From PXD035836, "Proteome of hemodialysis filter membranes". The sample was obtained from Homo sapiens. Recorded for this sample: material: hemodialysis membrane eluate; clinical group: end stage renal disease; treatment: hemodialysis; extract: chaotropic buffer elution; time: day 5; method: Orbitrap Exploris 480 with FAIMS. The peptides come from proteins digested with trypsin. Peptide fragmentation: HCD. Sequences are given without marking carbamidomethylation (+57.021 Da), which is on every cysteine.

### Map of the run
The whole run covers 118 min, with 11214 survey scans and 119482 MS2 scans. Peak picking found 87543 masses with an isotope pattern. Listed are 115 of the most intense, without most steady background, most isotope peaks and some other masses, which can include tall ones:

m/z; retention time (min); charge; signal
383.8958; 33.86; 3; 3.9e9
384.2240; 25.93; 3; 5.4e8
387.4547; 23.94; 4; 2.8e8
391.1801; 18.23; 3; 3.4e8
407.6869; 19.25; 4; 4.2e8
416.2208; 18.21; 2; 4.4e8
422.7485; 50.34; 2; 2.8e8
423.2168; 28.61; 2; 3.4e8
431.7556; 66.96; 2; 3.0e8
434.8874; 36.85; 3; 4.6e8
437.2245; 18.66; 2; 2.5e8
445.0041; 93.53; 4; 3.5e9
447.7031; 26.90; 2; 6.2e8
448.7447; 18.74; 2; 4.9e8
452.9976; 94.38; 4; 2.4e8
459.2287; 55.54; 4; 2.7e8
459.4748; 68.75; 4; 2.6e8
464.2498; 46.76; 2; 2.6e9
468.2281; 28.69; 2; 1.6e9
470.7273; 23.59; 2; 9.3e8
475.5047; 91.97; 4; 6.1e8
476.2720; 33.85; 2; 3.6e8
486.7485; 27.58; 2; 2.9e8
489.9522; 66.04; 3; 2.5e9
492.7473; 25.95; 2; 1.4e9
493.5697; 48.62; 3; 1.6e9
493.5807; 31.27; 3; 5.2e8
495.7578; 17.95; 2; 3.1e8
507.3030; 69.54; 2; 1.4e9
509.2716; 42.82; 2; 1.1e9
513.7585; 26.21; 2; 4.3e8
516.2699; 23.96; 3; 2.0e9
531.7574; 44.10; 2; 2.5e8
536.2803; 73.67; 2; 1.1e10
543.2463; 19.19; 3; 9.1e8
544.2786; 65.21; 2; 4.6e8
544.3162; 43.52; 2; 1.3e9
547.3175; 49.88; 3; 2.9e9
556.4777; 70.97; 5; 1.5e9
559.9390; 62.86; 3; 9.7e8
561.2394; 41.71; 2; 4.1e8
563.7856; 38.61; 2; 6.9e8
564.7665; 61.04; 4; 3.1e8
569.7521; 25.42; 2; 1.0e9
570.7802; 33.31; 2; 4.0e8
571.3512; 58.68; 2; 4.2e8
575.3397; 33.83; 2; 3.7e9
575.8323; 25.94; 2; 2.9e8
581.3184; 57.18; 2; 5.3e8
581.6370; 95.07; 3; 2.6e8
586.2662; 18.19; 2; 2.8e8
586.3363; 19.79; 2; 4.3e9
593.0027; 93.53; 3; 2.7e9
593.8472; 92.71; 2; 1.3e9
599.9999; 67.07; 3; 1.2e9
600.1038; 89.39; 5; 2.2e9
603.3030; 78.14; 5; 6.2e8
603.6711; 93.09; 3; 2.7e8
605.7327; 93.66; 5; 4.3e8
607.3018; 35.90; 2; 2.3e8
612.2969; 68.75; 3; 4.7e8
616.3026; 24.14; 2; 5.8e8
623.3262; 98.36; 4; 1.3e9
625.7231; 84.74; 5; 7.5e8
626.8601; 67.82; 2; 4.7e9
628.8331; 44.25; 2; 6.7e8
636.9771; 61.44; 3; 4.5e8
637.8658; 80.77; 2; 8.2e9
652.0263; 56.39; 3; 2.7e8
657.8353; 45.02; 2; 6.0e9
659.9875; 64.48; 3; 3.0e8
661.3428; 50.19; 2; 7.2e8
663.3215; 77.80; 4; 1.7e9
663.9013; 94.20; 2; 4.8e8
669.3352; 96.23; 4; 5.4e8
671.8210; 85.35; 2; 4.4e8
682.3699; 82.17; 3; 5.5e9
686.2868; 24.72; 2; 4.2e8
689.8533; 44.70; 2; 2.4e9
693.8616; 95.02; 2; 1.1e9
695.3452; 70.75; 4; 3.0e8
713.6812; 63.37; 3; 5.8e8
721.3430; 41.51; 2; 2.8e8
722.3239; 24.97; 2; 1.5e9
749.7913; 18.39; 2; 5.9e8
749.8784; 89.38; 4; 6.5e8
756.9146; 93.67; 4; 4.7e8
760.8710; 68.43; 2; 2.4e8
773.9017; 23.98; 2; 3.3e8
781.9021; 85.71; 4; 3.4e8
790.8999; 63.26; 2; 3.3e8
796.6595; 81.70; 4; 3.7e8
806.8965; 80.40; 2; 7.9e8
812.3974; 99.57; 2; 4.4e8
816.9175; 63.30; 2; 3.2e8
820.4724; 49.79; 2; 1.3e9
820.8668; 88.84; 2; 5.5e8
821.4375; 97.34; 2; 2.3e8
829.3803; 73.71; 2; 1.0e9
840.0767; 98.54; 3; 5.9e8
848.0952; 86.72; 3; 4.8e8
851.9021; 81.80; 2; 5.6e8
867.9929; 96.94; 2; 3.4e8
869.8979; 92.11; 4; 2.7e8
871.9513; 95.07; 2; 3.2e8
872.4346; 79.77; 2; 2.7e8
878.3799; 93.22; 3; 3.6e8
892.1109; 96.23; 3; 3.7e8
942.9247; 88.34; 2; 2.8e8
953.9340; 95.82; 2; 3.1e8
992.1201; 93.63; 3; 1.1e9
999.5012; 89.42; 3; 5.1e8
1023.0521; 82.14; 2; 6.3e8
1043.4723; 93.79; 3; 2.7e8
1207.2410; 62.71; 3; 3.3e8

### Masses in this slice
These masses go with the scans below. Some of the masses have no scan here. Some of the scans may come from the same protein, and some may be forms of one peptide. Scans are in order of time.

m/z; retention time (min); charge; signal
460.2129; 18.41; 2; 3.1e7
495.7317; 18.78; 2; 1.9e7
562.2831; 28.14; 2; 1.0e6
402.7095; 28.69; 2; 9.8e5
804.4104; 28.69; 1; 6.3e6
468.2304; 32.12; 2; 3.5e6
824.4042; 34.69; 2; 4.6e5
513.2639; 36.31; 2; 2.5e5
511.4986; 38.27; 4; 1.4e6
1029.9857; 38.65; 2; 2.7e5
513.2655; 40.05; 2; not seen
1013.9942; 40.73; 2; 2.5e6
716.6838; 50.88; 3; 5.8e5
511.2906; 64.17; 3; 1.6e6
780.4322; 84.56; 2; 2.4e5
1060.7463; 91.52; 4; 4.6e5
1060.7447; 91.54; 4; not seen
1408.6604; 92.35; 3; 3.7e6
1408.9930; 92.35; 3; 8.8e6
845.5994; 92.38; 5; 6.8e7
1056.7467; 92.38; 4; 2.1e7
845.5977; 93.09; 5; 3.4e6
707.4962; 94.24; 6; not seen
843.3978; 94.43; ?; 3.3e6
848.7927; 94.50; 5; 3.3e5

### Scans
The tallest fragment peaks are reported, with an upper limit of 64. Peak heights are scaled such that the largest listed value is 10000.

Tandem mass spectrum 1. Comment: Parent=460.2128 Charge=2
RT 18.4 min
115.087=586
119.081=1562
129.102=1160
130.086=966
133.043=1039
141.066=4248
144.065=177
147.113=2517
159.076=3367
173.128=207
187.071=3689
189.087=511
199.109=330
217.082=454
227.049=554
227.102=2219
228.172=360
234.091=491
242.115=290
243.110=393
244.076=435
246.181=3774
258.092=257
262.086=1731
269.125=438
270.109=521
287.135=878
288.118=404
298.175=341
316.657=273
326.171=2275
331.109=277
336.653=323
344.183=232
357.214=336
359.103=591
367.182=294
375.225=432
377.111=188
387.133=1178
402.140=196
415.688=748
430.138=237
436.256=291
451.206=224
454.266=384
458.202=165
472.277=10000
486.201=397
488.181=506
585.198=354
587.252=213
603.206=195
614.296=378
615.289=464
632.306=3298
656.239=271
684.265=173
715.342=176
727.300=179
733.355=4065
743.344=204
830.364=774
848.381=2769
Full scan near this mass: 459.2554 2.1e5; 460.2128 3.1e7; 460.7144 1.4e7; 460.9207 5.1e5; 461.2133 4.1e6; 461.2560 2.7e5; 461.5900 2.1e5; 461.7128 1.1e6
Peak identities: 472.277 is y4 | 733.355 is y6 | 246.181 is y2 | 187.071 is b2 | 159.076 is a2 | 632.306 is y5 | 848.381 is y7 | 147.113 is y1 | 326.171 is internal PEV | 227.102 is internal PE | 262.086 is internal TC | 387.133 is internal CPE | 129.102 is y1-H2O | 133.043 is C(cam) immonium | 130.086 is y1-NH3 | 830.364 is y7-H2O | 415.688 is y7-H2O²⁺ | 359.103 is internal DTC-H2O | 270.109 is b3-H2O | 189.087 is internal DT-CO | 488.181 is internal TCPE | 234.091 is internal TC-CO | 217.082 is internal DT | 244.076 is internal TC-H2O | 375.225 is y3 | 288.118 is b3 | 486.201 is internal CPEV | 454.266 is y4-H2O | 614.296 is y5-H2O | 228.172 is y2-H2O | 357.214 is y3-H2O | 199.109 is internal PE-CO | 367.182 is y6²⁺ | 316.657 is y5²⁺ | 656.239 is b6-H2O | 258.092 is internal CP | 430.138 is b4-H2O | 451.206 is precursor-H2O²⁺ | 377.111 is internal DTC | 715.342 is y6-H2O
Possible peptides:
  ADTCPEVK, probability 0.99
Protein: Ficolin-2 (FCN2, Q15485) (or a close relative)

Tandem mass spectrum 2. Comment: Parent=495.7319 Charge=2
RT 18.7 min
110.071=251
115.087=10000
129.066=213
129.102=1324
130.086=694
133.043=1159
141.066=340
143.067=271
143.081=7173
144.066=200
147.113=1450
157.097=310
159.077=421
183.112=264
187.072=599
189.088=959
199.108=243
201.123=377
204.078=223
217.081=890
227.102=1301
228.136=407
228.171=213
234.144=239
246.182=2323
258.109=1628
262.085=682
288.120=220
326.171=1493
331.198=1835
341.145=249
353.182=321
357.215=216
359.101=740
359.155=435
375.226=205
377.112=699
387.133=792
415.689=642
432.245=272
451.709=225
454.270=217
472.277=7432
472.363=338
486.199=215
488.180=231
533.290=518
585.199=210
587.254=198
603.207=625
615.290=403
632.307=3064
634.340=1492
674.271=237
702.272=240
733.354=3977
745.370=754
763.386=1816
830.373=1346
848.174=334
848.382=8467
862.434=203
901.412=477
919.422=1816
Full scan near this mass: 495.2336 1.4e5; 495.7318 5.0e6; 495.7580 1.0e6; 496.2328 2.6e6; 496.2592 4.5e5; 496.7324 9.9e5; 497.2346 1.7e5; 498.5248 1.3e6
Compared with scan 1, this peptide measures about 71.04 Da heavier. Recurring here: scan 1's y1, y2, y3, y4, y5, y6 and y7. Moved by the same mass: that scan's b2 to 258.109 (b3 here), b3 to 359.155 (b4 here).
Peak identities: 115.087 is a2 | 848.382 is y7 | 472.277 is y4 | 143.081 is b2 | 733.354 is y6 | 632.307 is y5 | 246.182 is y2 | 919.422 is y8 | 258.109 is b3 | 326.171 is internal PEV | 147.113 is y1 | 830.373 is y7-H2O | 129.102 is y1-H2O | 227.102 is internal PE | 133.043 is C(cam) immonium | 189.088 is internal DT-CO | 217.081 is internal DT | 387.133 is internal CPE | 359.101 is internal DTC-H2O | 377.112 is internal DTC | 130.086 is y1-NH3 | 262.085 is internal TC | 415.689 is y7-H2O²⁺ | 187.072 is internal AD | 901.412 is y8-H2O | 359.155 is b4 | 159.077 is internal AD-CO | 341.145 is b4-H2O | 199.108 is internal PE-CO | 488.180 is internal TCPE | 288.120 is internal ADT | 454.270 is y4-H2O | 357.215 is y3-H2O | 486.199 is internal CPEV | 228.171 is y2-H2O | 375.226 is y3
Possible peptides:
  AADTCPEVK, probability 0.99
Protein: Ficolin-2 (FCN2, Q15485) (or a close relative)

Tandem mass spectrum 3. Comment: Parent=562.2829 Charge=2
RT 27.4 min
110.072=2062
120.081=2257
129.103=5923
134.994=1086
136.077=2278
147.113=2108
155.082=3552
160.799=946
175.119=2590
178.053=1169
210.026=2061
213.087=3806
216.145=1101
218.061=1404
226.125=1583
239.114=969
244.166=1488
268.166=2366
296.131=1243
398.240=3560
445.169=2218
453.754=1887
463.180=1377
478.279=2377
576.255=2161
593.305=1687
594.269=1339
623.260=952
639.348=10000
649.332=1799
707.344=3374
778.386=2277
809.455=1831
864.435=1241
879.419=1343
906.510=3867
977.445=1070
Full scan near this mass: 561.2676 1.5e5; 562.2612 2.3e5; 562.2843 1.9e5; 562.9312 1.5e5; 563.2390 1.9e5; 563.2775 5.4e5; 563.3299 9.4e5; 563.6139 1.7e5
Peak identities: 639.348 is y7 | 129.103 is y1-H2O | 906.510 is y10 | 398.240 is y4 | 268.166 is internal PGL | 147.113 is y1 | 453.754 is y10²⁺ | 809.455 is y9 | 244.166 is y2 | 218.061 is b2 | 977.445 is b11
Possible peptides:
  GCPGLP[+15.9949]GAPGPK, probability 0.70
Protein: Ficolin-2 (FCN2, Q15485) (or a close relative), if the peptide is right

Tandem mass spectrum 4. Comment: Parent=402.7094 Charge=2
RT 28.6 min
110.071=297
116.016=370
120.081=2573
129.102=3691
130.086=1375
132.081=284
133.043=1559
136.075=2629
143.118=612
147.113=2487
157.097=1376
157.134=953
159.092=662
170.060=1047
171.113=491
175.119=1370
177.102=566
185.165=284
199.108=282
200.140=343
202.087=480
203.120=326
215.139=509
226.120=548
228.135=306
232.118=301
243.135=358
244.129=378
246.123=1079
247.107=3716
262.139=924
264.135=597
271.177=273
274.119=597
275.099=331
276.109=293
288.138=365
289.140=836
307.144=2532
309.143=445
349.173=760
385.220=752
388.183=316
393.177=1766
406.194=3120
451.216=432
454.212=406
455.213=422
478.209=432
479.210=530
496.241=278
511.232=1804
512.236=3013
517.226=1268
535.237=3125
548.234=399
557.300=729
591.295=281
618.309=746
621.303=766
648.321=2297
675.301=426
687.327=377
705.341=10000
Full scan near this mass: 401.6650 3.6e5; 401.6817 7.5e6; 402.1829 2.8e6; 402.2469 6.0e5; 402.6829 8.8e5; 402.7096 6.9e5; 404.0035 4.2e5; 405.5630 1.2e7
Peak identities: 705.341 is y7 | 129.102 is a2 | 535.237 is y5 | 406.194 is y4 | 147.113 is y1 | 648.321 is y6 | 157.097 is b2 | 130.086 is y1-NH3 | 517.226 is y5-H2O | 262.139 is y2 | 349.173 is y3 | 143.118 is internal GL-CO | 215.139 is internal LE-CO | 171.113 is internal GL | 244.129 is y2-H2O | 687.327 is y7-H2O | 243.135 is internal LE | 388.183 is y4-H2O
Possible peptides:
  VGLEGSDK, probability 0.99
Protein: Ficolin-2 (FCN2, Q15485) (or a close relative)

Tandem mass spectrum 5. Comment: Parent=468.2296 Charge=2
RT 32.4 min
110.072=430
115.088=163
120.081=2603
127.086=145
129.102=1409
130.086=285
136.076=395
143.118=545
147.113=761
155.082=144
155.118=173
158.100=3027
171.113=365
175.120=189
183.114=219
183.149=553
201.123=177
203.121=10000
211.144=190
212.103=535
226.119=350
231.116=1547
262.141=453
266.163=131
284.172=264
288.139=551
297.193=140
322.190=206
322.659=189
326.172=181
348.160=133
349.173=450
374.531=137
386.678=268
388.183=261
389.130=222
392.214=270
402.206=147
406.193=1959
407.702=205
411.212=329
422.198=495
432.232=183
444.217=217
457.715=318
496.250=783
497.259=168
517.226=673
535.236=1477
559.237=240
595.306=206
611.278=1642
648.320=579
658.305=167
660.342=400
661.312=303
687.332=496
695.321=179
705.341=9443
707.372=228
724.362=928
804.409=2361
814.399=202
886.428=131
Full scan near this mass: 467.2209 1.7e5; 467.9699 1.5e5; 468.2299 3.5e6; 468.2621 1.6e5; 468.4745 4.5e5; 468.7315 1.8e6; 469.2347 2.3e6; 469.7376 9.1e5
Against scan 4, the neutral mass is about 131.04 Da heavier. Recurring here: that scan's y1, y2, y3, y4, y5, y6 and y7. Moved by the same mass: that scan's b2 to 288.139 (b3 here).
Peak identities: 203.121 is a2 | 705.341 is y7 | 804.409 is y8 | 406.193 is y4 | 231.116 is b2 | 535.236 is y5 | 129.102 is y1-H2O | 147.113 is y1 | 517.226 is y5-H2O | 648.320 is y6 | 288.139 is b3 | 143.118 is internal GL-CO | 687.332 is y7-H2O | 262.141 is y2 | 349.173 is y3 | 171.113 is internal GL | 130.086 is y1-NH3 | 388.183 is y4-H2O | 389.130 is internal EGSD
Possible peptides:
  MVGLEGSDK, probability 0.99
Protein: Ficolin-2 (FCN2, Q15485)

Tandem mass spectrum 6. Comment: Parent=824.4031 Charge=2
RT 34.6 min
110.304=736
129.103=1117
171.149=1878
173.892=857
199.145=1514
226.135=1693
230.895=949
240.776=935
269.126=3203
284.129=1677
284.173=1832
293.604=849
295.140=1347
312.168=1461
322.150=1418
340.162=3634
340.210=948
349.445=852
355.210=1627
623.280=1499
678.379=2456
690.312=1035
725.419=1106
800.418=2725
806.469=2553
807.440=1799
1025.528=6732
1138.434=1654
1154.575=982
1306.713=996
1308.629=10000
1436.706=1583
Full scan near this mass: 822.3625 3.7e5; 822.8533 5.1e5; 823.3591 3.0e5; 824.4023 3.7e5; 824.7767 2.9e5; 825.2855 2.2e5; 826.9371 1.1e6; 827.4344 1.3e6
Peak identities: 1308.629 is y12 | 1025.528 is y9 | 340.162 is b4 | 269.126 is b3 | 800.418 is y7 | 1436.706 is y14 | 623.280 is b7 | 312.168 is y3-NH3 | 322.150 is b4-H2O | 1154.575 is y10
Possible peptides:
  PNGAPGEPQPCLTGPR, probability 0.90
Protein: Ficolin-2 (FCN2, Q15485)

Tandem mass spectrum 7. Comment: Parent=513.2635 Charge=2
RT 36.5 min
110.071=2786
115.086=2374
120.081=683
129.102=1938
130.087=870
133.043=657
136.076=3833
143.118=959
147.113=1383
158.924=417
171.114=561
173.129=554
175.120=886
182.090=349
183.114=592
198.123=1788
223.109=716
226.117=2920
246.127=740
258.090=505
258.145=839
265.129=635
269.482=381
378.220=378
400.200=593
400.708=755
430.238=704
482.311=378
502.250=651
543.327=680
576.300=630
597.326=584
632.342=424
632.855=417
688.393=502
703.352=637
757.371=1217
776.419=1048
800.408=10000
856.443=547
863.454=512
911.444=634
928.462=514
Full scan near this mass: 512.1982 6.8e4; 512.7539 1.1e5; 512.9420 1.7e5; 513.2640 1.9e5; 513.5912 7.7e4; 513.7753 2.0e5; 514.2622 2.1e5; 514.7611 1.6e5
Peak identities: 800.408 is y7 | 226.117 is b2 | 198.123 is a2 | 175.120 is y1 | 400.708 is y7²⁺ | 430.238 is y4 | 543.327 is y5 | 133.043 is C(cam) immonium | 703.352 is y6 | 911.444 is y8-NH3 | 928.462 is y8
Possible peptides:
  PQPCLTGPR, probability 0.99
Protein: Ficolin-2 (FCN2, Q15485)

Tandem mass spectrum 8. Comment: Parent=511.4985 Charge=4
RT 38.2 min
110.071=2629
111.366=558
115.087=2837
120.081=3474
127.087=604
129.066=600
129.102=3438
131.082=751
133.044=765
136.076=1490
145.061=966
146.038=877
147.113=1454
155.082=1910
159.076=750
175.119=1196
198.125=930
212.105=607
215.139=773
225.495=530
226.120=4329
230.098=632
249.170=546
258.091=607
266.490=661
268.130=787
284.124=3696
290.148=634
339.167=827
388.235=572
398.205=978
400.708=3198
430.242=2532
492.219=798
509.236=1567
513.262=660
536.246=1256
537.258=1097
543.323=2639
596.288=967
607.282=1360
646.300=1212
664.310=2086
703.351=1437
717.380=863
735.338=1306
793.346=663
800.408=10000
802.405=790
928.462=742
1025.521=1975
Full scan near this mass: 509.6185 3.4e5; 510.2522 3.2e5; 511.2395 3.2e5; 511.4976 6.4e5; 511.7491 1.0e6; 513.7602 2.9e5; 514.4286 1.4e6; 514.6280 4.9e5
Compared with scan 6, the neutral mass is about 395.17 Da heavier. The peaks in common include scan 6's y7 and y9. Moved by the same mass: scan 6's b3 to 664.310 (b8 here), b4 to 735.338 (b9 here).
Peak identities: 800.408 is y7 | 226.120 is b3 | 284.124 is internal PGE | 400.708 is y7²⁺ | 543.323 is y5 | 430.242 is y4 | 664.310 is b8 | 1025.521 is y9 | 155.082 is internal GP | 509.236 is internal PGEPQ | 703.351 is y6 | 607.282 is b7 | 735.338 is b9 | 536.246 is internal PP[+15.9949]GPNG | 646.300 is b8-H2O | 175.119 is y1 | 596.288 is internal PQPCL | 198.125 is a3 | 339.167 is b4 | 268.130 is internal GPP[+15.9949] | 215.139 is internal LT | 133.044 is C(cam) immonium | 131.082 is internal TG-CO | 159.076 is internal TG | 928.462 is y8 | 513.262 is y9²⁺ | 230.098 is internal PC-CO | 258.091 is internal PC | 127.087 is internal GP-CO | 129.066 is b2
Possible peptides:
  AGPP[+15.9949]GPNGAPGEPQPCLTGPR, probability 0.65
Protein: Ficolin-2 (FCN2, Q15485), if the peptide is right

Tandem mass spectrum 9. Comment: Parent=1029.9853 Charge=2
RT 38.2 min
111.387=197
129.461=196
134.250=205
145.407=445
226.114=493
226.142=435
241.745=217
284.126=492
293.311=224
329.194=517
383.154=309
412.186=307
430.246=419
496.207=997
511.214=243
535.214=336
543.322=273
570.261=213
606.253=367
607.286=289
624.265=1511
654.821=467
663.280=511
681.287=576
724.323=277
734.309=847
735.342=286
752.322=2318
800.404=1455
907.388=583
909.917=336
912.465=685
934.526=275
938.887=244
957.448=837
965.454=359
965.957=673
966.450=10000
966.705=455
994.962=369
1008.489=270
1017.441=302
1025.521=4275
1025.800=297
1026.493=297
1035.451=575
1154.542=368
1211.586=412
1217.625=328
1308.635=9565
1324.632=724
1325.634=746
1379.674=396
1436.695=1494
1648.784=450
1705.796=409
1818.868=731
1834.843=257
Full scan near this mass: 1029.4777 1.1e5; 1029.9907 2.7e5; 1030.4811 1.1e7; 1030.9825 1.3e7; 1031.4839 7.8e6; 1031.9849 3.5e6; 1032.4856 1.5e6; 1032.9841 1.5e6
Against scan 6, the neutral mass is about 411.16 Da heavier. The peaks in common include scan 6's y7, y9, y12 and y14.
Peak identities: 1308.635 is y12 | 1025.521 is y9 | 1436.695 is y14 | 800.404 is y7 | 734.309 is b9-NH3 | 957.448 is y19-NH3²⁺ | 965.957 is y19²⁺ | 329.194 is y3 | 663.280 is b8-NH3 | 284.126 is internal GP[+15.9949]P[+15.9949] | 654.821 is y12²⁺ | 430.246 is y4 | 1211.586 is y11 | 1379.674 is y13 | 606.253 is b7-NH3 | 412.186 is b5 | 543.322 is y5 | 1008.489 is y9-NH3
Possible peptides:
  AGP[+15.9949]P[+15.9949]GPNGAPGEPQPCLTGPR, probability 0.50
  AGPP[+15.9949]GP[+15.9949]NGAPGEPQPCLTGPR, probability 0.20
Protein: Ficolin-2 (FCN2, Q15485), if the peptide is right

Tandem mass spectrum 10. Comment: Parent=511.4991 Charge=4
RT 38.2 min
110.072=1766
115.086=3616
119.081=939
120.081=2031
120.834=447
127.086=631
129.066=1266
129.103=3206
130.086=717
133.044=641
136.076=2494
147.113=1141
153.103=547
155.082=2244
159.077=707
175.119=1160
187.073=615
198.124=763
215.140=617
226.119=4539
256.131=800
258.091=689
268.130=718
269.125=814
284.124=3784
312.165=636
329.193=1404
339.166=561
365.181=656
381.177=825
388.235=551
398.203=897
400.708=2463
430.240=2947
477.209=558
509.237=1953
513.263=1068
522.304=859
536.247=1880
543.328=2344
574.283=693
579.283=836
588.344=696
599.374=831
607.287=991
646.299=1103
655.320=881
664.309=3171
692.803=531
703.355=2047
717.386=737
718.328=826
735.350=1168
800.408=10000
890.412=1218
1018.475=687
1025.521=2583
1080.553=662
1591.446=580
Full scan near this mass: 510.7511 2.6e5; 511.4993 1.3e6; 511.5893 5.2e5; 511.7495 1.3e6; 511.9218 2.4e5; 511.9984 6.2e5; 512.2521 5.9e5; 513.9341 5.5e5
Relative to scan 6, the neutral mass is about 395.18 Da heavier. The peaks in common include that scan's y7 and y9. Shifted by that mass: scan 6's b3 to 664.309 (b8 here), b4 to 735.350 (b9 here), b7 to 1018.475 (b12 here).
Peak identities: 800.408 is y7 | 226.119 is b3 | 284.124 is internal PGE | 664.309 is b8 | 430.240 is y4 | 1025.521 is y9 | 400.708 is y7²⁺ | 543.328 is y5 | 155.082 is internal GP | 703.355 is y6 | 509.237 is internal PGEPQ | 536.247 is internal PP[+15.9949]GPNG | 329.193 is y3 | 129.066 is b2 | 735.350 is b9 | 175.119 is y1 | 646.299 is b8-H2O | 513.263 is y9²⁺ | 607.287 is b7 | 718.328 is b9-NH3 | 381.177 is internal PGEP | 269.125 is internal GPN | 256.131 is internal TGP | 198.124 is a3 | 268.130 is internal GPP[+15.9949] | 159.077 is internal TG | 258.091 is internal PC | 1018.475 is b12 | 365.181 is internal PP[+15.9949]GP | 133.044 is C(cam) immonium | 312.165 is y3-NH3 | 127.086 is internal GP-CO | 215.140 is internal LT | 187.073 is internal GE | 339.166 is b4
Possible peptides:
  AGPP[+15.9949]GPNGAPGEPQPCLTGPR, probability 0.70
Protein: Ficolin-2 (FCN2, Q15485), if the peptide is right

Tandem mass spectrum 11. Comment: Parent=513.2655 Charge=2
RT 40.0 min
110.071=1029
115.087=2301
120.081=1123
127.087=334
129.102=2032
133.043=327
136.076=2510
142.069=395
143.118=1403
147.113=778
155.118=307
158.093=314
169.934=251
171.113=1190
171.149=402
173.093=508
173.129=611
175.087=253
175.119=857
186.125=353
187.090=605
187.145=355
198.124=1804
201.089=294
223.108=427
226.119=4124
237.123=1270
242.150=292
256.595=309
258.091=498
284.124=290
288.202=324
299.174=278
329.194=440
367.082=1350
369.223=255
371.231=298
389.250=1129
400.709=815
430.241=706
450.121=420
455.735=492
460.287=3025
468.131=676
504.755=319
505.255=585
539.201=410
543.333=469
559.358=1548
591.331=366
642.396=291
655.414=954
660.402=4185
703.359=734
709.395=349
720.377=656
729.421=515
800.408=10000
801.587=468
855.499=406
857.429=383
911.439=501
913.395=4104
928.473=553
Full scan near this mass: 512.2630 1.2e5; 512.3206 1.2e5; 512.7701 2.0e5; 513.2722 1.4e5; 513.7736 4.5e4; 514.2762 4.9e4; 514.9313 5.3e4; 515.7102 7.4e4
Same precursor as scan 7, but 4 min later. The peaks in common include scan 7's b2, y1, y4, y6, y7, y7²⁺ and y8.
Peak identities: 800.408 is y7 | 226.119 is b2 | 198.124 is a2 | 175.119 is y1 | 400.709 is y7²⁺ | 703.359 is y6 | 430.241 is y4 | 928.473 is y8 | 911.439 is y8-NH3 | 455.735 is y8-H2O²⁺ | 329.194 is y3 | 133.043 is C(cam) immonium | 504.755 is precursor-NH3²⁺ | 158.093 is y1-NH3
Possible peptides:
  PQPCLTGPR, probability 0.99
Protein: Ficolin-2 (FCN2, Q15485)

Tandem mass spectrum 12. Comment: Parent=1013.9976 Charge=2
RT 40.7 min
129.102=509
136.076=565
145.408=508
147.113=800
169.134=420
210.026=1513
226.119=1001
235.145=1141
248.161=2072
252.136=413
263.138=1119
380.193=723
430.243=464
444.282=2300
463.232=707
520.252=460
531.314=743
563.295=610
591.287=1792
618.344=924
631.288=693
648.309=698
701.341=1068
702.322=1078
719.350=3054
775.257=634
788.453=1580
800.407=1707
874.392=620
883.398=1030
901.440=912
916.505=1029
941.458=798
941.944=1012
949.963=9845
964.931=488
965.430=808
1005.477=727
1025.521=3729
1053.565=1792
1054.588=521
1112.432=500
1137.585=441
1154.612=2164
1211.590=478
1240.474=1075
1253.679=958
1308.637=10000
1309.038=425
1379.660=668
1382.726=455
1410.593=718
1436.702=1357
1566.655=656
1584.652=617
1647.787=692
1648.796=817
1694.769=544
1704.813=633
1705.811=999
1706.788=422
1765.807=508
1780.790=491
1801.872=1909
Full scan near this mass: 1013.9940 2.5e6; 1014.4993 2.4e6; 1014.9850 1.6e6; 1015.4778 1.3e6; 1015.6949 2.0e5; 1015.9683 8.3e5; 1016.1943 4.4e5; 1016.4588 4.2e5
Compared with scan 6, the neutral mass is about 379.19 Da heavier. Shared peaks include scan 6's y7, y9, y12 and y14. Shifted by that mass: that scan's b3 to 648.309 (b8 here), b4 to 719.350 (b9 here).
Peak identities: 1308.637 is y12 | 949.963 is y19²⁺ | 1025.521 is y9 | 719.350 is b9 | 1801.872 is y18 | 591.287 is b7 | 800.407 is y7 | 1436.702 is y14 | 702.322 is b9-NH3 | 701.341 is b9-H2O | 226.119 is b3 | 1705.811 is y17+i | 901.440 is y18²⁺ | 1648.796 is y16+i | 941.458 is y19-NH3²⁺ | 1005.477 is precursor-NH3²⁺ | 380.193 is b5 | 463.232 is internal PPGPN | 648.309 is b8 | 631.288 is b8-NH3 | 1647.787 is y16 | 1379.660 is y13 | 1704.813 is y17 | 563.295 is a7 | 1211.590 is y11 | 430.243 is y4 | 520.252 is internal PPGPNG | 252.136 is internal GPP
Possible peptides:
  AGPPGPNGAPGEPQPCLTGPR, probability 0.99
Protein: Ficolin-2 (FCN2, Q15485)

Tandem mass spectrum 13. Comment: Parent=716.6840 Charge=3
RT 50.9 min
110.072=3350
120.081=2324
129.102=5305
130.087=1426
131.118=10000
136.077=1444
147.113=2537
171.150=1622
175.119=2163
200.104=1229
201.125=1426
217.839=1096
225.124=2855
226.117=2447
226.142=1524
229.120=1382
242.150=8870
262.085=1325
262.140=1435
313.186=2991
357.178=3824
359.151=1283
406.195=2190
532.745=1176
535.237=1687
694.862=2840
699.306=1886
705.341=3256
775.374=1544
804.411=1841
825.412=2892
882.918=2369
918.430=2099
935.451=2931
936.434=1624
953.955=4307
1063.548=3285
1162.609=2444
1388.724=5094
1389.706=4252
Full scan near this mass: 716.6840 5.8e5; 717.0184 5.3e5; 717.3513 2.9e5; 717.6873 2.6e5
Relative to scan 5, this peptide measures about 1212.59 Da heavier. Recurring here: that scan's y1, y2, y4, y5, y7 and y8.
Peak identities: 242.150 is b2 | 129.102 is y1-H2O | 1388.724 is y13 | 953.955 is y18²⁺ | 357.178 is internal GLEG | 1063.548 is y10 | 705.341 is y7 | 313.186 is b3 | 935.451 is y9 | 825.412 is y15²⁺ | 225.124 is b2-NH3 | 694.862 is y13²⁺ | 147.113 is y1 | 1162.609 is y11 | 882.918 is y16²⁺ | 406.195 is y4 | 918.430 is y17²⁺ | 804.411 is y8 | 535.237 is y5 | 262.140 is y2 | 201.125 is internal EV-CO | 130.087 is y1-NH3 | 229.120 is internal EV | 262.085 is internal TC | 200.104 is internal QA
Possible peptides:
  LQAADTCPEVKMVGLEGSDK, probability 0.99
Protein: Ficolin-2 (FCN2, Q15485)

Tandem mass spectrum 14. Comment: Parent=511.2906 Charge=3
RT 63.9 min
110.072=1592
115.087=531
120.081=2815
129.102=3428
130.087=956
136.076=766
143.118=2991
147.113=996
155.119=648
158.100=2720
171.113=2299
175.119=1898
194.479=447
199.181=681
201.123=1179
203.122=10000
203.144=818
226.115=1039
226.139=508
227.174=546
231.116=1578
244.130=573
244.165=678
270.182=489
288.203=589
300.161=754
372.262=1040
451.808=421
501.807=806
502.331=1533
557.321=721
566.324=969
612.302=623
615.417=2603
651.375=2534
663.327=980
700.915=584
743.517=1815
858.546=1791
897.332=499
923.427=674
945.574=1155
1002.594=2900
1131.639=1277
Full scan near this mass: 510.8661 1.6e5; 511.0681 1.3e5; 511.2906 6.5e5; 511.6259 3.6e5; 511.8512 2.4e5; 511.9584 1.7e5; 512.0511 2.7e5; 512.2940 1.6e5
Compared with scan 5, the neutral mass is about 596.41 Da heavier. Recurring here: that scan's b2. Shifted by that mass: scan 5's y1 to 743.517 (y6 here), y2 to 858.546 (y7 here), y3 to 945.574 (y8 here), y4 to 1002.594 (y9 here), y5 to 1131.639 (y10 here).
Peak identities: 203.122 is a2 | 143.118 is internal GL-CO | 1002.594 is y9 | 615.417 is y5 | 651.375 is y12²⁺ | 171.113 is internal GL | 175.119 is y1 | 743.517 is y6 | 858.546 is y7 | 231.116 is b2 | 502.331 is y4 | 1131.639 is y10 | 945.574 is y8 | 372.262 is y6²⁺ | 566.324 is y10²⁺ | 501.807 is y9²⁺ | 557.321 is y10-H2O²⁺ | 199.181 is internal IL-CO | 288.203 is y2 | 700.915 is y13²⁺ | 244.130 is internal DK | 227.174 is internal IL | 270.182 is internal VGL
Possible peptides:
  MVGLEGSDKLTILR, probability 0.99
Protein: Ficolin-2 (FCN2, Q15485)

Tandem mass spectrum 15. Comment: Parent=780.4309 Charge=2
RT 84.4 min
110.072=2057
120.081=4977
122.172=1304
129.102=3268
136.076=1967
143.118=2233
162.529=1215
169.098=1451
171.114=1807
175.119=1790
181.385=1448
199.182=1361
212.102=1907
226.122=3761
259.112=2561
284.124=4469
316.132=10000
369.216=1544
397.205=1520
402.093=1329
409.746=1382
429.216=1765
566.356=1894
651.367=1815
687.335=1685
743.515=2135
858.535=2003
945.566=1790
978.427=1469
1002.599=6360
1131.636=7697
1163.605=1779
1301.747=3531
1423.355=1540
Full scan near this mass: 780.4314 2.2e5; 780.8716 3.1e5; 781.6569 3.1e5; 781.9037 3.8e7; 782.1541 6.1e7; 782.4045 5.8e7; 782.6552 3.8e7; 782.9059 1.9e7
Against scan 14, the neutral mass is about 28.00 Da heavier. Shared peaks include scan 14's y1, y6, y7, y8, y9, y10 and y12²⁺. Moved by the same mass: that scan's b2 to 259.112.
Peak identities: 316.132 is b3 | 1131.636 is y10 | 1002.599 is y9 | 1301.747 is y12 | 259.112 is b2 | 143.118 is internal GL-CO | 743.515 is y6 | 858.535 is y7 | 651.367 is y12²⁺ | 171.114 is internal GL | 175.119 is y1 | 945.566 is y8 | 429.216 is b4
Possible peptides:
  [+27.9949]-MVGLEGSDKLTILR, probability 0.70
Protein: Ficolin-2 (FCN2, Q15485), if the peptide is right

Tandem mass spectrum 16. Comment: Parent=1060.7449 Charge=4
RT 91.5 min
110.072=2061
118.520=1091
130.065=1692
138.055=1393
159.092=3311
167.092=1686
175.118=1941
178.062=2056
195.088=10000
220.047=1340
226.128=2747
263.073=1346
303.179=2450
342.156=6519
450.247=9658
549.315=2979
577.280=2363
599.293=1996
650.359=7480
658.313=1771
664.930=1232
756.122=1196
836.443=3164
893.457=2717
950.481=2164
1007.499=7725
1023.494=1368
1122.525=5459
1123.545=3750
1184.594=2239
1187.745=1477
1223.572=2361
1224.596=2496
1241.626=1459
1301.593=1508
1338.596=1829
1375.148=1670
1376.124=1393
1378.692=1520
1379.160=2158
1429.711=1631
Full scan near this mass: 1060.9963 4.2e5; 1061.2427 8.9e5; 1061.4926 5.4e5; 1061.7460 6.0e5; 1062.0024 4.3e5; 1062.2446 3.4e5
Peak identities: 195.088 is b2 | 450.247 is y3 | 1007.499 is y9 | 650.359 is y5 | 342.156 is b3 | 1122.525 is y10 | 159.092 is W immonium | 836.443 is y6 | 549.315 is y4 | 893.457 is y7 | 303.179 is y2 | 1223.572 is y11 | 950.481 is y8 | 110.072 is H immonium | 599.293 is b6 | 175.118 is y1 | 1338.596 is y12 | 658.313 is b11²⁺ | 167.092 is a2
Possible peptides:
  GHFLSGW[+15.9949]HTIYLPDCRPLTVLCDM[+15.9949]DTDGGGWTVFQR, probability 0.20
  GHFLSGWH[+15.9949]TIYLPDCRPLTVLCDM[+15.9949]DTDGGGWTVFQR, probability 0.05
Protein: Ficolin-2 (FCN2, Q15485), if the peptide is right

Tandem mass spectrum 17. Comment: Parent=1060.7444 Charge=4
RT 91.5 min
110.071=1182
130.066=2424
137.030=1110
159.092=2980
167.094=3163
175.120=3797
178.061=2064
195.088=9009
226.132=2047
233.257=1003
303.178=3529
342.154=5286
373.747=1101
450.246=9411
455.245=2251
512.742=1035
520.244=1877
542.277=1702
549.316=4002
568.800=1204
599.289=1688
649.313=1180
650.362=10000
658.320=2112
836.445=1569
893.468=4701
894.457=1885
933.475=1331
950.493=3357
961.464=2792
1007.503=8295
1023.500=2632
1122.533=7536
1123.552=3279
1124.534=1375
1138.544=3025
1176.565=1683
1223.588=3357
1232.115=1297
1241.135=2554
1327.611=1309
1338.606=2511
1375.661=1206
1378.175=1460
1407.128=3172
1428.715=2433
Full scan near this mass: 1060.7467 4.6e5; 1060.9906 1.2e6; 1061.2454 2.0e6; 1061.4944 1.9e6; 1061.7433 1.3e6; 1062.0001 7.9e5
Peak identities: 650.362 is y5 | 450.246 is y3 | 195.088 is b2 | 1007.503 is y9 | 1122.533 is y10 | 342.154 is b3 | 893.468 is y7 | 549.316 is y4 | 175.120 is y1 | 303.178 is y2 | 950.493 is y8 | 1223.588 is y11 | 167.094 is a2 | 159.092 is W immonium | 1338.606 is y12 | 1428.715 is b12 | 455.245 is b4 | 658.320 is b11²⁺ | 520.244 is b9²⁺ | 542.277 is b5 | 599.289 is b6 | 836.445 is y6 | 1378.175 is b23²⁺ | 933.475 is y8-NH3 | 1232.115 is b21-NH3²⁺ | 110.071 is H immonium | 649.313 is b11-H2O²⁺
Possible peptides:
  GHFLSGW[+15.9949]HTIYLPDCRPLTVLCDM[+15.9949]DTDGGGWTVFQR, probability 0.50
  GHFLSGWH[+15.9949]TIYLPDCRPLTVLCDM[+15.9949]DTDGGGWTVFQR, probability 0.15
Protein: Ficolin-2 (FCN2, Q15485), if the peptide is right

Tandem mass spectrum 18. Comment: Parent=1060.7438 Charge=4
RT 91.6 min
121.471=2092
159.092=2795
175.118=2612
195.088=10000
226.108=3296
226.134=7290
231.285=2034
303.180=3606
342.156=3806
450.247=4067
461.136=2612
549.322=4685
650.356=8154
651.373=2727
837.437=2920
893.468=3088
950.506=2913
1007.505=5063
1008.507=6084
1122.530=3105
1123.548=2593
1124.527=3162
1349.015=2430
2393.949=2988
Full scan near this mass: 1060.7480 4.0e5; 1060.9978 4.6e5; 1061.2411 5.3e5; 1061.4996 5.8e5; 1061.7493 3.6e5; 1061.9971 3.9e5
Peak identities: 195.088 is b2 | 650.356 is y5 | 1008.507 is y9+i | 1007.505 is y9 | 549.322 is y4 | 450.247 is y3 | 342.156 is b3 | 303.180 is y2 | 1122.530 is y10 | 893.468 is y7 | 159.092 is W immonium | 175.118 is y1
Possible peptides:
  GHFLSGW[+15.9949]HTIYLPDCRPLTVLCDM[+15.9949]DTDGGGWTVFQR, probability 0.15
  GHFLSGWHTIYLP[+15.9949]DCRPLTVLCDM[+15.9949]DTDGGGWTVFQR, probability 0.05
  GHFLSGWHTIYLPDCRP[+15.9949]LTVLCDM[+15.9949]DTDGGGWTVFQR, probability 0.05
Protein: Ficolin-2 (FCN2, Q15485), if the peptide is right

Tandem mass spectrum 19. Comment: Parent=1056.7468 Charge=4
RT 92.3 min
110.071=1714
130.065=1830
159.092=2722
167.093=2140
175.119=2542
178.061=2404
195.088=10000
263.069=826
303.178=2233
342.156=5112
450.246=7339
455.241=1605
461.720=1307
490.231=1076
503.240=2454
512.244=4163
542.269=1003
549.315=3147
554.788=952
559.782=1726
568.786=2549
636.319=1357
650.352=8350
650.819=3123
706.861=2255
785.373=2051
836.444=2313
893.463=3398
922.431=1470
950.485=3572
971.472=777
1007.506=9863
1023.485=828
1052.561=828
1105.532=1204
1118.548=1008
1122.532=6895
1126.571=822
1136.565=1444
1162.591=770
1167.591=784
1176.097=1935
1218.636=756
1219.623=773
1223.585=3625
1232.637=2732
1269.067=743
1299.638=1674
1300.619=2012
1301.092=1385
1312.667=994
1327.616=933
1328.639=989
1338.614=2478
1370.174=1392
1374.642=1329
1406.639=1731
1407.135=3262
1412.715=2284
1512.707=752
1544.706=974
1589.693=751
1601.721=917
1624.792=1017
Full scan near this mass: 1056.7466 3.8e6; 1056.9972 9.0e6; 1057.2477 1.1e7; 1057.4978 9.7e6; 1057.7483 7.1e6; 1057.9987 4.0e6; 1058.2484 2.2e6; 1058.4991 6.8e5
Peak identities: 195.088 is b2 | 1007.506 is y9 | 450.246 is y3 | 1122.532 is y10 | 342.156 is b3 | 512.244 is b9²⁺ | 1223.585 is y11 | 950.485 is y8 | 893.463 is y7 | 1407.135 is y24²⁺+i | 549.315 is y4 | 1232.637 is b21²⁺ | 159.092 is W immonium | 568.786 is b10²⁺ | 175.119 is y1 | 1338.614 is y12 | 503.240 is b9-H2O²⁺ | 836.444 is y6 | 1412.715 is b12 | 706.861 is b12²⁺ | 303.178 is y2 | 167.093 is a2 | 785.373 is b7 | 1176.097 is b20²⁺ | 1406.639 is y24²⁺ | 559.782 is b10-H2O²⁺ | 110.071 is H immonium | 1299.638 is b11 | 455.241 is b4 | 922.431 is b8 | 1136.565 is b10 | 1370.174 is b23²⁺ | 461.720 is b8²⁺ | 1624.792 is b14 | 1118.548 is b10-H2O | 542.269 is b5 | 1544.706 is y26²⁺ | 1023.485 is b9 | 263.069 is internal DM[+15.9949] | 1512.707 is y26-CH4SO²⁺
Possible peptides:
  GHFLSGWHTIYLPDCRPLTVLCDM[+15.9949]DTDGGGWTVFQR, probability 0.99
Protein: Ficolin-2 (FCN2, Q15485)

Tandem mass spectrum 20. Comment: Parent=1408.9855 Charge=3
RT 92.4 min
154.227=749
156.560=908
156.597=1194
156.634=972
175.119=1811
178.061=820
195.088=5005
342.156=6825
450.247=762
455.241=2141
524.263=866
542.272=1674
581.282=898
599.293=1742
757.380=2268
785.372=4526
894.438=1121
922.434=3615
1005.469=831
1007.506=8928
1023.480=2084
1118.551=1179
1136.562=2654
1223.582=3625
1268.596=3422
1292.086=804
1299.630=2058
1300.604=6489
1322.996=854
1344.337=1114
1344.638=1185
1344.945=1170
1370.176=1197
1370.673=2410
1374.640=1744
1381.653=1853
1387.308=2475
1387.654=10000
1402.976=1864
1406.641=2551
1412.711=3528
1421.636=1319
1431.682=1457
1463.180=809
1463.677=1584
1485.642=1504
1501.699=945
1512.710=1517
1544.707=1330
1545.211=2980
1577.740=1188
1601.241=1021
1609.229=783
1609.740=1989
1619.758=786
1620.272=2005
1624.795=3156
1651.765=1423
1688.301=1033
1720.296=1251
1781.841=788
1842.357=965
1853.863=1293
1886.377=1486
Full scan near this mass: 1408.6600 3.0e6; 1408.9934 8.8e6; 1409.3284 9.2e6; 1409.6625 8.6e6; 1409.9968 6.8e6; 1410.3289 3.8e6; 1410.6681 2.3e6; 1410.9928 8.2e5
Peak identities: 1007.506 is y9 | 342.156 is b3 | 195.088 is b2 | 785.372 is b7 | 1223.582 is y11 | 922.434 is b8 | 1412.711 is b12 | 1624.795 is b14 | 1545.211 is y26²⁺+i | 1136.562 is b10 | 1406.641 is y24²⁺ | 1370.673 is b23²⁺+i | 757.380 is a7 | 455.241 is b4 | 1023.480 is b9 | 1299.630 is b11 | 1609.740 is b27²⁺+i | 1402.976 is precursor-NH3³⁺ | 175.119 is y1 | 599.293 is b6 | 542.272 is b5 | 1463.677 is y25²⁺+i | 1512.710 is y26-CH4SO²⁺ | 1485.642 is y13 | 1651.765 is y28²⁺ | 1544.707 is y26²⁺ | 1720.296 is y29²⁺ | 1370.176 is b23²⁺ | 1118.551 is b10-H2O | 894.438 is a8 | 1688.301 is y29-CH4SO²⁺ | 1601.241 is y27²⁺ | 581.282 is b6-H2O | 524.263 is b5-H2O | 1005.469 is b9-H2O | 1463.180 is y25²⁺ | 1292.086 is y22-NH3²⁺ | 1609.229 is b27²⁺ | 450.247 is y3
Possible peptides:
  GHFLSGWHTIYLPDCRPLTVLCDM[+15.9949]DTDGGGWTVFQR picked at isotope +1, probability 0.90
Protein: Ficolin-2 (FCN2, Q15485)

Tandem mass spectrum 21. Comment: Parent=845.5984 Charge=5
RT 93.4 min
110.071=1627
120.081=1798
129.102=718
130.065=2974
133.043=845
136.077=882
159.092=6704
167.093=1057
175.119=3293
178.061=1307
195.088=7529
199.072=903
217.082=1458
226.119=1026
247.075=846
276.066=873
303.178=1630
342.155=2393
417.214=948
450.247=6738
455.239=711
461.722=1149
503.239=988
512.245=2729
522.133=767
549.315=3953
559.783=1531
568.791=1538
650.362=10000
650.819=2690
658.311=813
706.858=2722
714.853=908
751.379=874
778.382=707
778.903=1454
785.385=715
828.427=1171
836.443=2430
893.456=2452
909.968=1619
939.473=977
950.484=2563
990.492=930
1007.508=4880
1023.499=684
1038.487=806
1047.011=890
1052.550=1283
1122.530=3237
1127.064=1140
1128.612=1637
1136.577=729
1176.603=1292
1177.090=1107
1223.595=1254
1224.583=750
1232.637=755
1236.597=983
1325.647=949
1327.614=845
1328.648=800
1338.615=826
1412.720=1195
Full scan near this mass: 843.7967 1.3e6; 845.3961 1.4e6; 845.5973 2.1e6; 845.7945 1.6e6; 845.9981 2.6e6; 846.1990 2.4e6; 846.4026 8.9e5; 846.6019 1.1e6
The same neutral mass as scan 19, in a different charge state. Recurring here: that scan's y4, y6, y7, y8, y9, y10, y11 and y12.
Peak identities: 650.362 is y5 | 195.088 is b2 | 450.247 is y3 | 159.092 is W immonium | 1007.508 is y9 | 549.315 is y4 | 175.119 is y1 | 1122.530 is y10 | 512.245 is b9²⁺ | 706.858 is b12²⁺ | 950.484 is y8 | 893.456 is y7 | 836.443 is y6 | 342.155 is b3 | 120.081 is F immonium | 303.178 is y2 | 110.071 is H immonium | 568.791 is b10²⁺ | 559.783 is b10-H2O²⁺ | 217.082 is internal DT | 1223.595 is y11 | 1412.720 is b12 | 461.722 is b8²⁺ | 167.093 is a2 | 503.239 is b9-H2O²⁺ | 990.492 is y9-NH3 | 199.072 is internal DT-H2O | 136.077 is Y immonium | 751.379 is b19³⁺ | 276.066 is internal DC | 133.043 is C(cam) immonium | 1338.615 is y12 | 1232.637 is b21²⁺ | 1136.577 is b10 | 785.385 is b7 | 455.239 is b4 | 1023.499 is b9
Possible peptides:
  GHFLSGWHTIYLPDCRPLTVLCDM[+15.9949]DTDGGGWTVFQR, probability 0.99
Protein: Ficolin-2 (FCN2, Q15485)

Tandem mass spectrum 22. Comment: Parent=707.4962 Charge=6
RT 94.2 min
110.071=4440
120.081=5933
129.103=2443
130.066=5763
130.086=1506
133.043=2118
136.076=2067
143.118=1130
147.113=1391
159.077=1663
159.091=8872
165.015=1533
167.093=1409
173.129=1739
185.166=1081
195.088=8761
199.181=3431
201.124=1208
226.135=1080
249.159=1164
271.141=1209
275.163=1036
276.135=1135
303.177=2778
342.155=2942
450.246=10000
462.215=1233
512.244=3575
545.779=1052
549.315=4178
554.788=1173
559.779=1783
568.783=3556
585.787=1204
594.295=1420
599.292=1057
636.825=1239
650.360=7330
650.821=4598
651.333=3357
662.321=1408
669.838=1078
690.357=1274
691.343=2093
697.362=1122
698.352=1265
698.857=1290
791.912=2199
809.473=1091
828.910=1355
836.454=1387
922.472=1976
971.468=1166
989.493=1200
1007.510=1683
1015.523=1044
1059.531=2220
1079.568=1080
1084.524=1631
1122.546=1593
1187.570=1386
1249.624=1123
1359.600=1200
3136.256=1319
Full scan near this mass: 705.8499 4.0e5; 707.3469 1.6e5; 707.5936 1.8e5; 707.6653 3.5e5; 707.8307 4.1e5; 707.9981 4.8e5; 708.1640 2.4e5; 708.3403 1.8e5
Peak identities: 450.246 is y3 | 159.091 is W immonium | 195.088 is b2 | 650.360 is y5 | 120.081 is F immonium | 110.071 is H immonium | 549.315 is y4 | 512.244 is b9²⁺ | 568.783 is b10²⁺ | 342.155 is b3 | 303.177 is y2 | 133.043 is C(cam) immonium | 136.076 is Y immonium | 559.779 is b10-H2O²⁺ | 173.129 is internal LS-CO | 1007.510 is y9 | 1122.546 is y10 | 167.093 is a2 | 836.454 is y6 | 201.124 is internal LS | 989.493 is y9-H2O | 276.135 is internal FQ | 599.292 is b6 | 275.163 is y4²⁺
Possible peptides:
  GHFLSGWHTIYLP[+15.9949]DCRPLTVLCDM[+15.9949]DTDGGGWTVFQR, probability 0.15
  GHFLSGWHTIYLPDCRP[+15.9949]LTVLCDM[+15.9949]DTDGGGWTVFQR, probability 0.15
Protein: Ficolin-2 (FCN2, Q15485), if the peptide is right

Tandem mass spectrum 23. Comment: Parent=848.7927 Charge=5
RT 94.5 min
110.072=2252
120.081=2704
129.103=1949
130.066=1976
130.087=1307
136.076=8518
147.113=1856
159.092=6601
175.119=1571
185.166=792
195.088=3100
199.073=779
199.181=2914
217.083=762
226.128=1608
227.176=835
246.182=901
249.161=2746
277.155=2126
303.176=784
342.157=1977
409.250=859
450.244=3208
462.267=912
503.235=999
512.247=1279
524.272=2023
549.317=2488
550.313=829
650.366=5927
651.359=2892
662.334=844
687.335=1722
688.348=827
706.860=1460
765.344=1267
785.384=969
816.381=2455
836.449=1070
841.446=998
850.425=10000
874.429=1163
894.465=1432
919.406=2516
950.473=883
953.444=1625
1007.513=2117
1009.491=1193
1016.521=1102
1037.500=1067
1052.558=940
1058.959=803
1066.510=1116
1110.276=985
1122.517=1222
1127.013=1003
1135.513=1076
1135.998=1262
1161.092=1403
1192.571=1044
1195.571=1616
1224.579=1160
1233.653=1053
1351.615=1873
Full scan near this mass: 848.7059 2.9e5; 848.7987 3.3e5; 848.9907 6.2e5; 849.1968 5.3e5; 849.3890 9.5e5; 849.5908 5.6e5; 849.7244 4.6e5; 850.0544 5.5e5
Peak identities: 136.076 is Y immonium | 159.092 is W immonium | 650.366 is y5 | 450.244 is y3 | 195.088 is b2 | 249.161 is internal IY-CO | 120.081 is F immonium | 549.317 is y4 | 110.072 is H immonium | 277.155 is internal IY | 1007.513 is y9 | 342.157 is b3 | 175.119 is y1 | 706.860 is b12²⁺ | 512.247 is b9²⁺ | 1122.517 is y10 | 1135.513 is b30³⁺ | 836.449 is y6 | 503.235 is b9-H2O²⁺ | 785.384 is b7 | 950.473 is y8 | 303.176 is y2 | 199.073 is internal DT-H2O | 217.083 is internal DT
Possible peptides:
  GHFLSGWHTIYLP[+15.9949]DCRPLTVLCDM[+15.9949]DTDGGGWTVFQR, probability 0.15
  GHFLSGWHTIYLPDCRP[+15.9949]LTVLCDM[+15.9949]DTDGGGWTVFQR, probability 0.15
Protein: Ficolin-2 (FCN2, Q15485), if the peptide is right

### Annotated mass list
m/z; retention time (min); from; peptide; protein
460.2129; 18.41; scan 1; ADTCPEVK; FCN2 (or a close relative)
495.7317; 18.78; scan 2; AADTCPEVK; FCN2 (or a close relative)
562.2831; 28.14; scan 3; GCPGLP[+15.9949]GAPGPK (uncertain); FCN2 (or a close relative), if the peptide is right
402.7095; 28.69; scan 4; VGLEGSDK; FCN2 (or a close relative)
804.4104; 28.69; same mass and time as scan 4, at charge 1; VGLEGSDK; FCN2 (or a close relative)
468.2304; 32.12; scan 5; MVGLEGSDK; FCN2
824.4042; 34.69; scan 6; PNGAPGEPQPCLTGPR; FCN2
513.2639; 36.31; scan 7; PQPCLTGPR; FCN2
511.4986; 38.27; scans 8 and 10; AGPP[+15.9949]GPNGAPGEPQPCLTGPR (uncertain); FCN2, if the peptide is right
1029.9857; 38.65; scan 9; AGP[+15.9949]P[+15.9949]GPNGAPGEPQPCLTGPR (uncertain); FCN2, if the peptide is right
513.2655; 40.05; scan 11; PQPCLTGPR; FCN2
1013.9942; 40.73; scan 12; AGPPGPNGAPGEPQPCLTGPR; FCN2
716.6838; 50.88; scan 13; LQAADTCPEVKMVGLEGSDK; FCN2
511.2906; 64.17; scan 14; MVGLEGSDKLTILR; FCN2
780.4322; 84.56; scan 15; [+27.9949]-MVGLEGSDKLTILR (uncertain); FCN2, if the peptide is right
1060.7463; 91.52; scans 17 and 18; GHFLSGW[+15.9949]HTIYLPDCRPLTVLCDM[+15.9949]DTDGGGWTVFQR (uncertain); FCN2, if the peptide is right
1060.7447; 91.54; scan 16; GHFLSGW[+15.9949]HTIYLPDCRPLTVLCDM[+15.9949]DTDGGGWTVFQR (only a guess); FCN2, if the peptide is right
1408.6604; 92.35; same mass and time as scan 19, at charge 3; GHFLSGWHTIYLPDCRPLTVLCDM[+15.9949]DTDGGGWTVFQR; FCN2
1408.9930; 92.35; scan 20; GHFLSGWHTIYLPDCRPLTVLCDM[+15.9949]DTDGGGWTVFQR picked at isotope +1; FCN2
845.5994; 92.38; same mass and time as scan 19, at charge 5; GHFLSGWHTIYLPDCRPLTVLCDM[+15.9949]DTDGGGWTVFQR; FCN2
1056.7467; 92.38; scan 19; GHFLSGWHTIYLPDCRPLTVLCDM[+15.9949]DTDGGGWTVFQR; FCN2
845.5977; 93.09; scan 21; GHFLSGWHTIYLPDCRPLTVLCDM[+15.9949]DTDGGGWTVFQR; FCN2
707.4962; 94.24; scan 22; GHFLSGWHTIYLP[+15.9949]DCRPLTVLCDM[+15.9949]DTDGGGWTVFQR (only a guess); FCN2, if the peptide is right
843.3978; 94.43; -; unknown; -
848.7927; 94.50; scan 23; GHFLSGWHTIYLP[+15.9949]DCRPLTVLCDM[+15.9949]DTDGGGWTVFQR (only a guess); FCN2, if the peptide is right

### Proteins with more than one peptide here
- Scans 1, 2, 4, 5, 6, 7, 11, 12, 13, 14, 19, 20 and 21: 10 peptides of Ficolin-2 (FCN2, Q15485). These scans cover residues 26-50, 83-103 and 112-147 of its 313 residues. 3 of the peptides could also come from a close relative. Scans 3, 8, 9, 10, 15, 16, 17, 18, 22 and 23 may belong here too.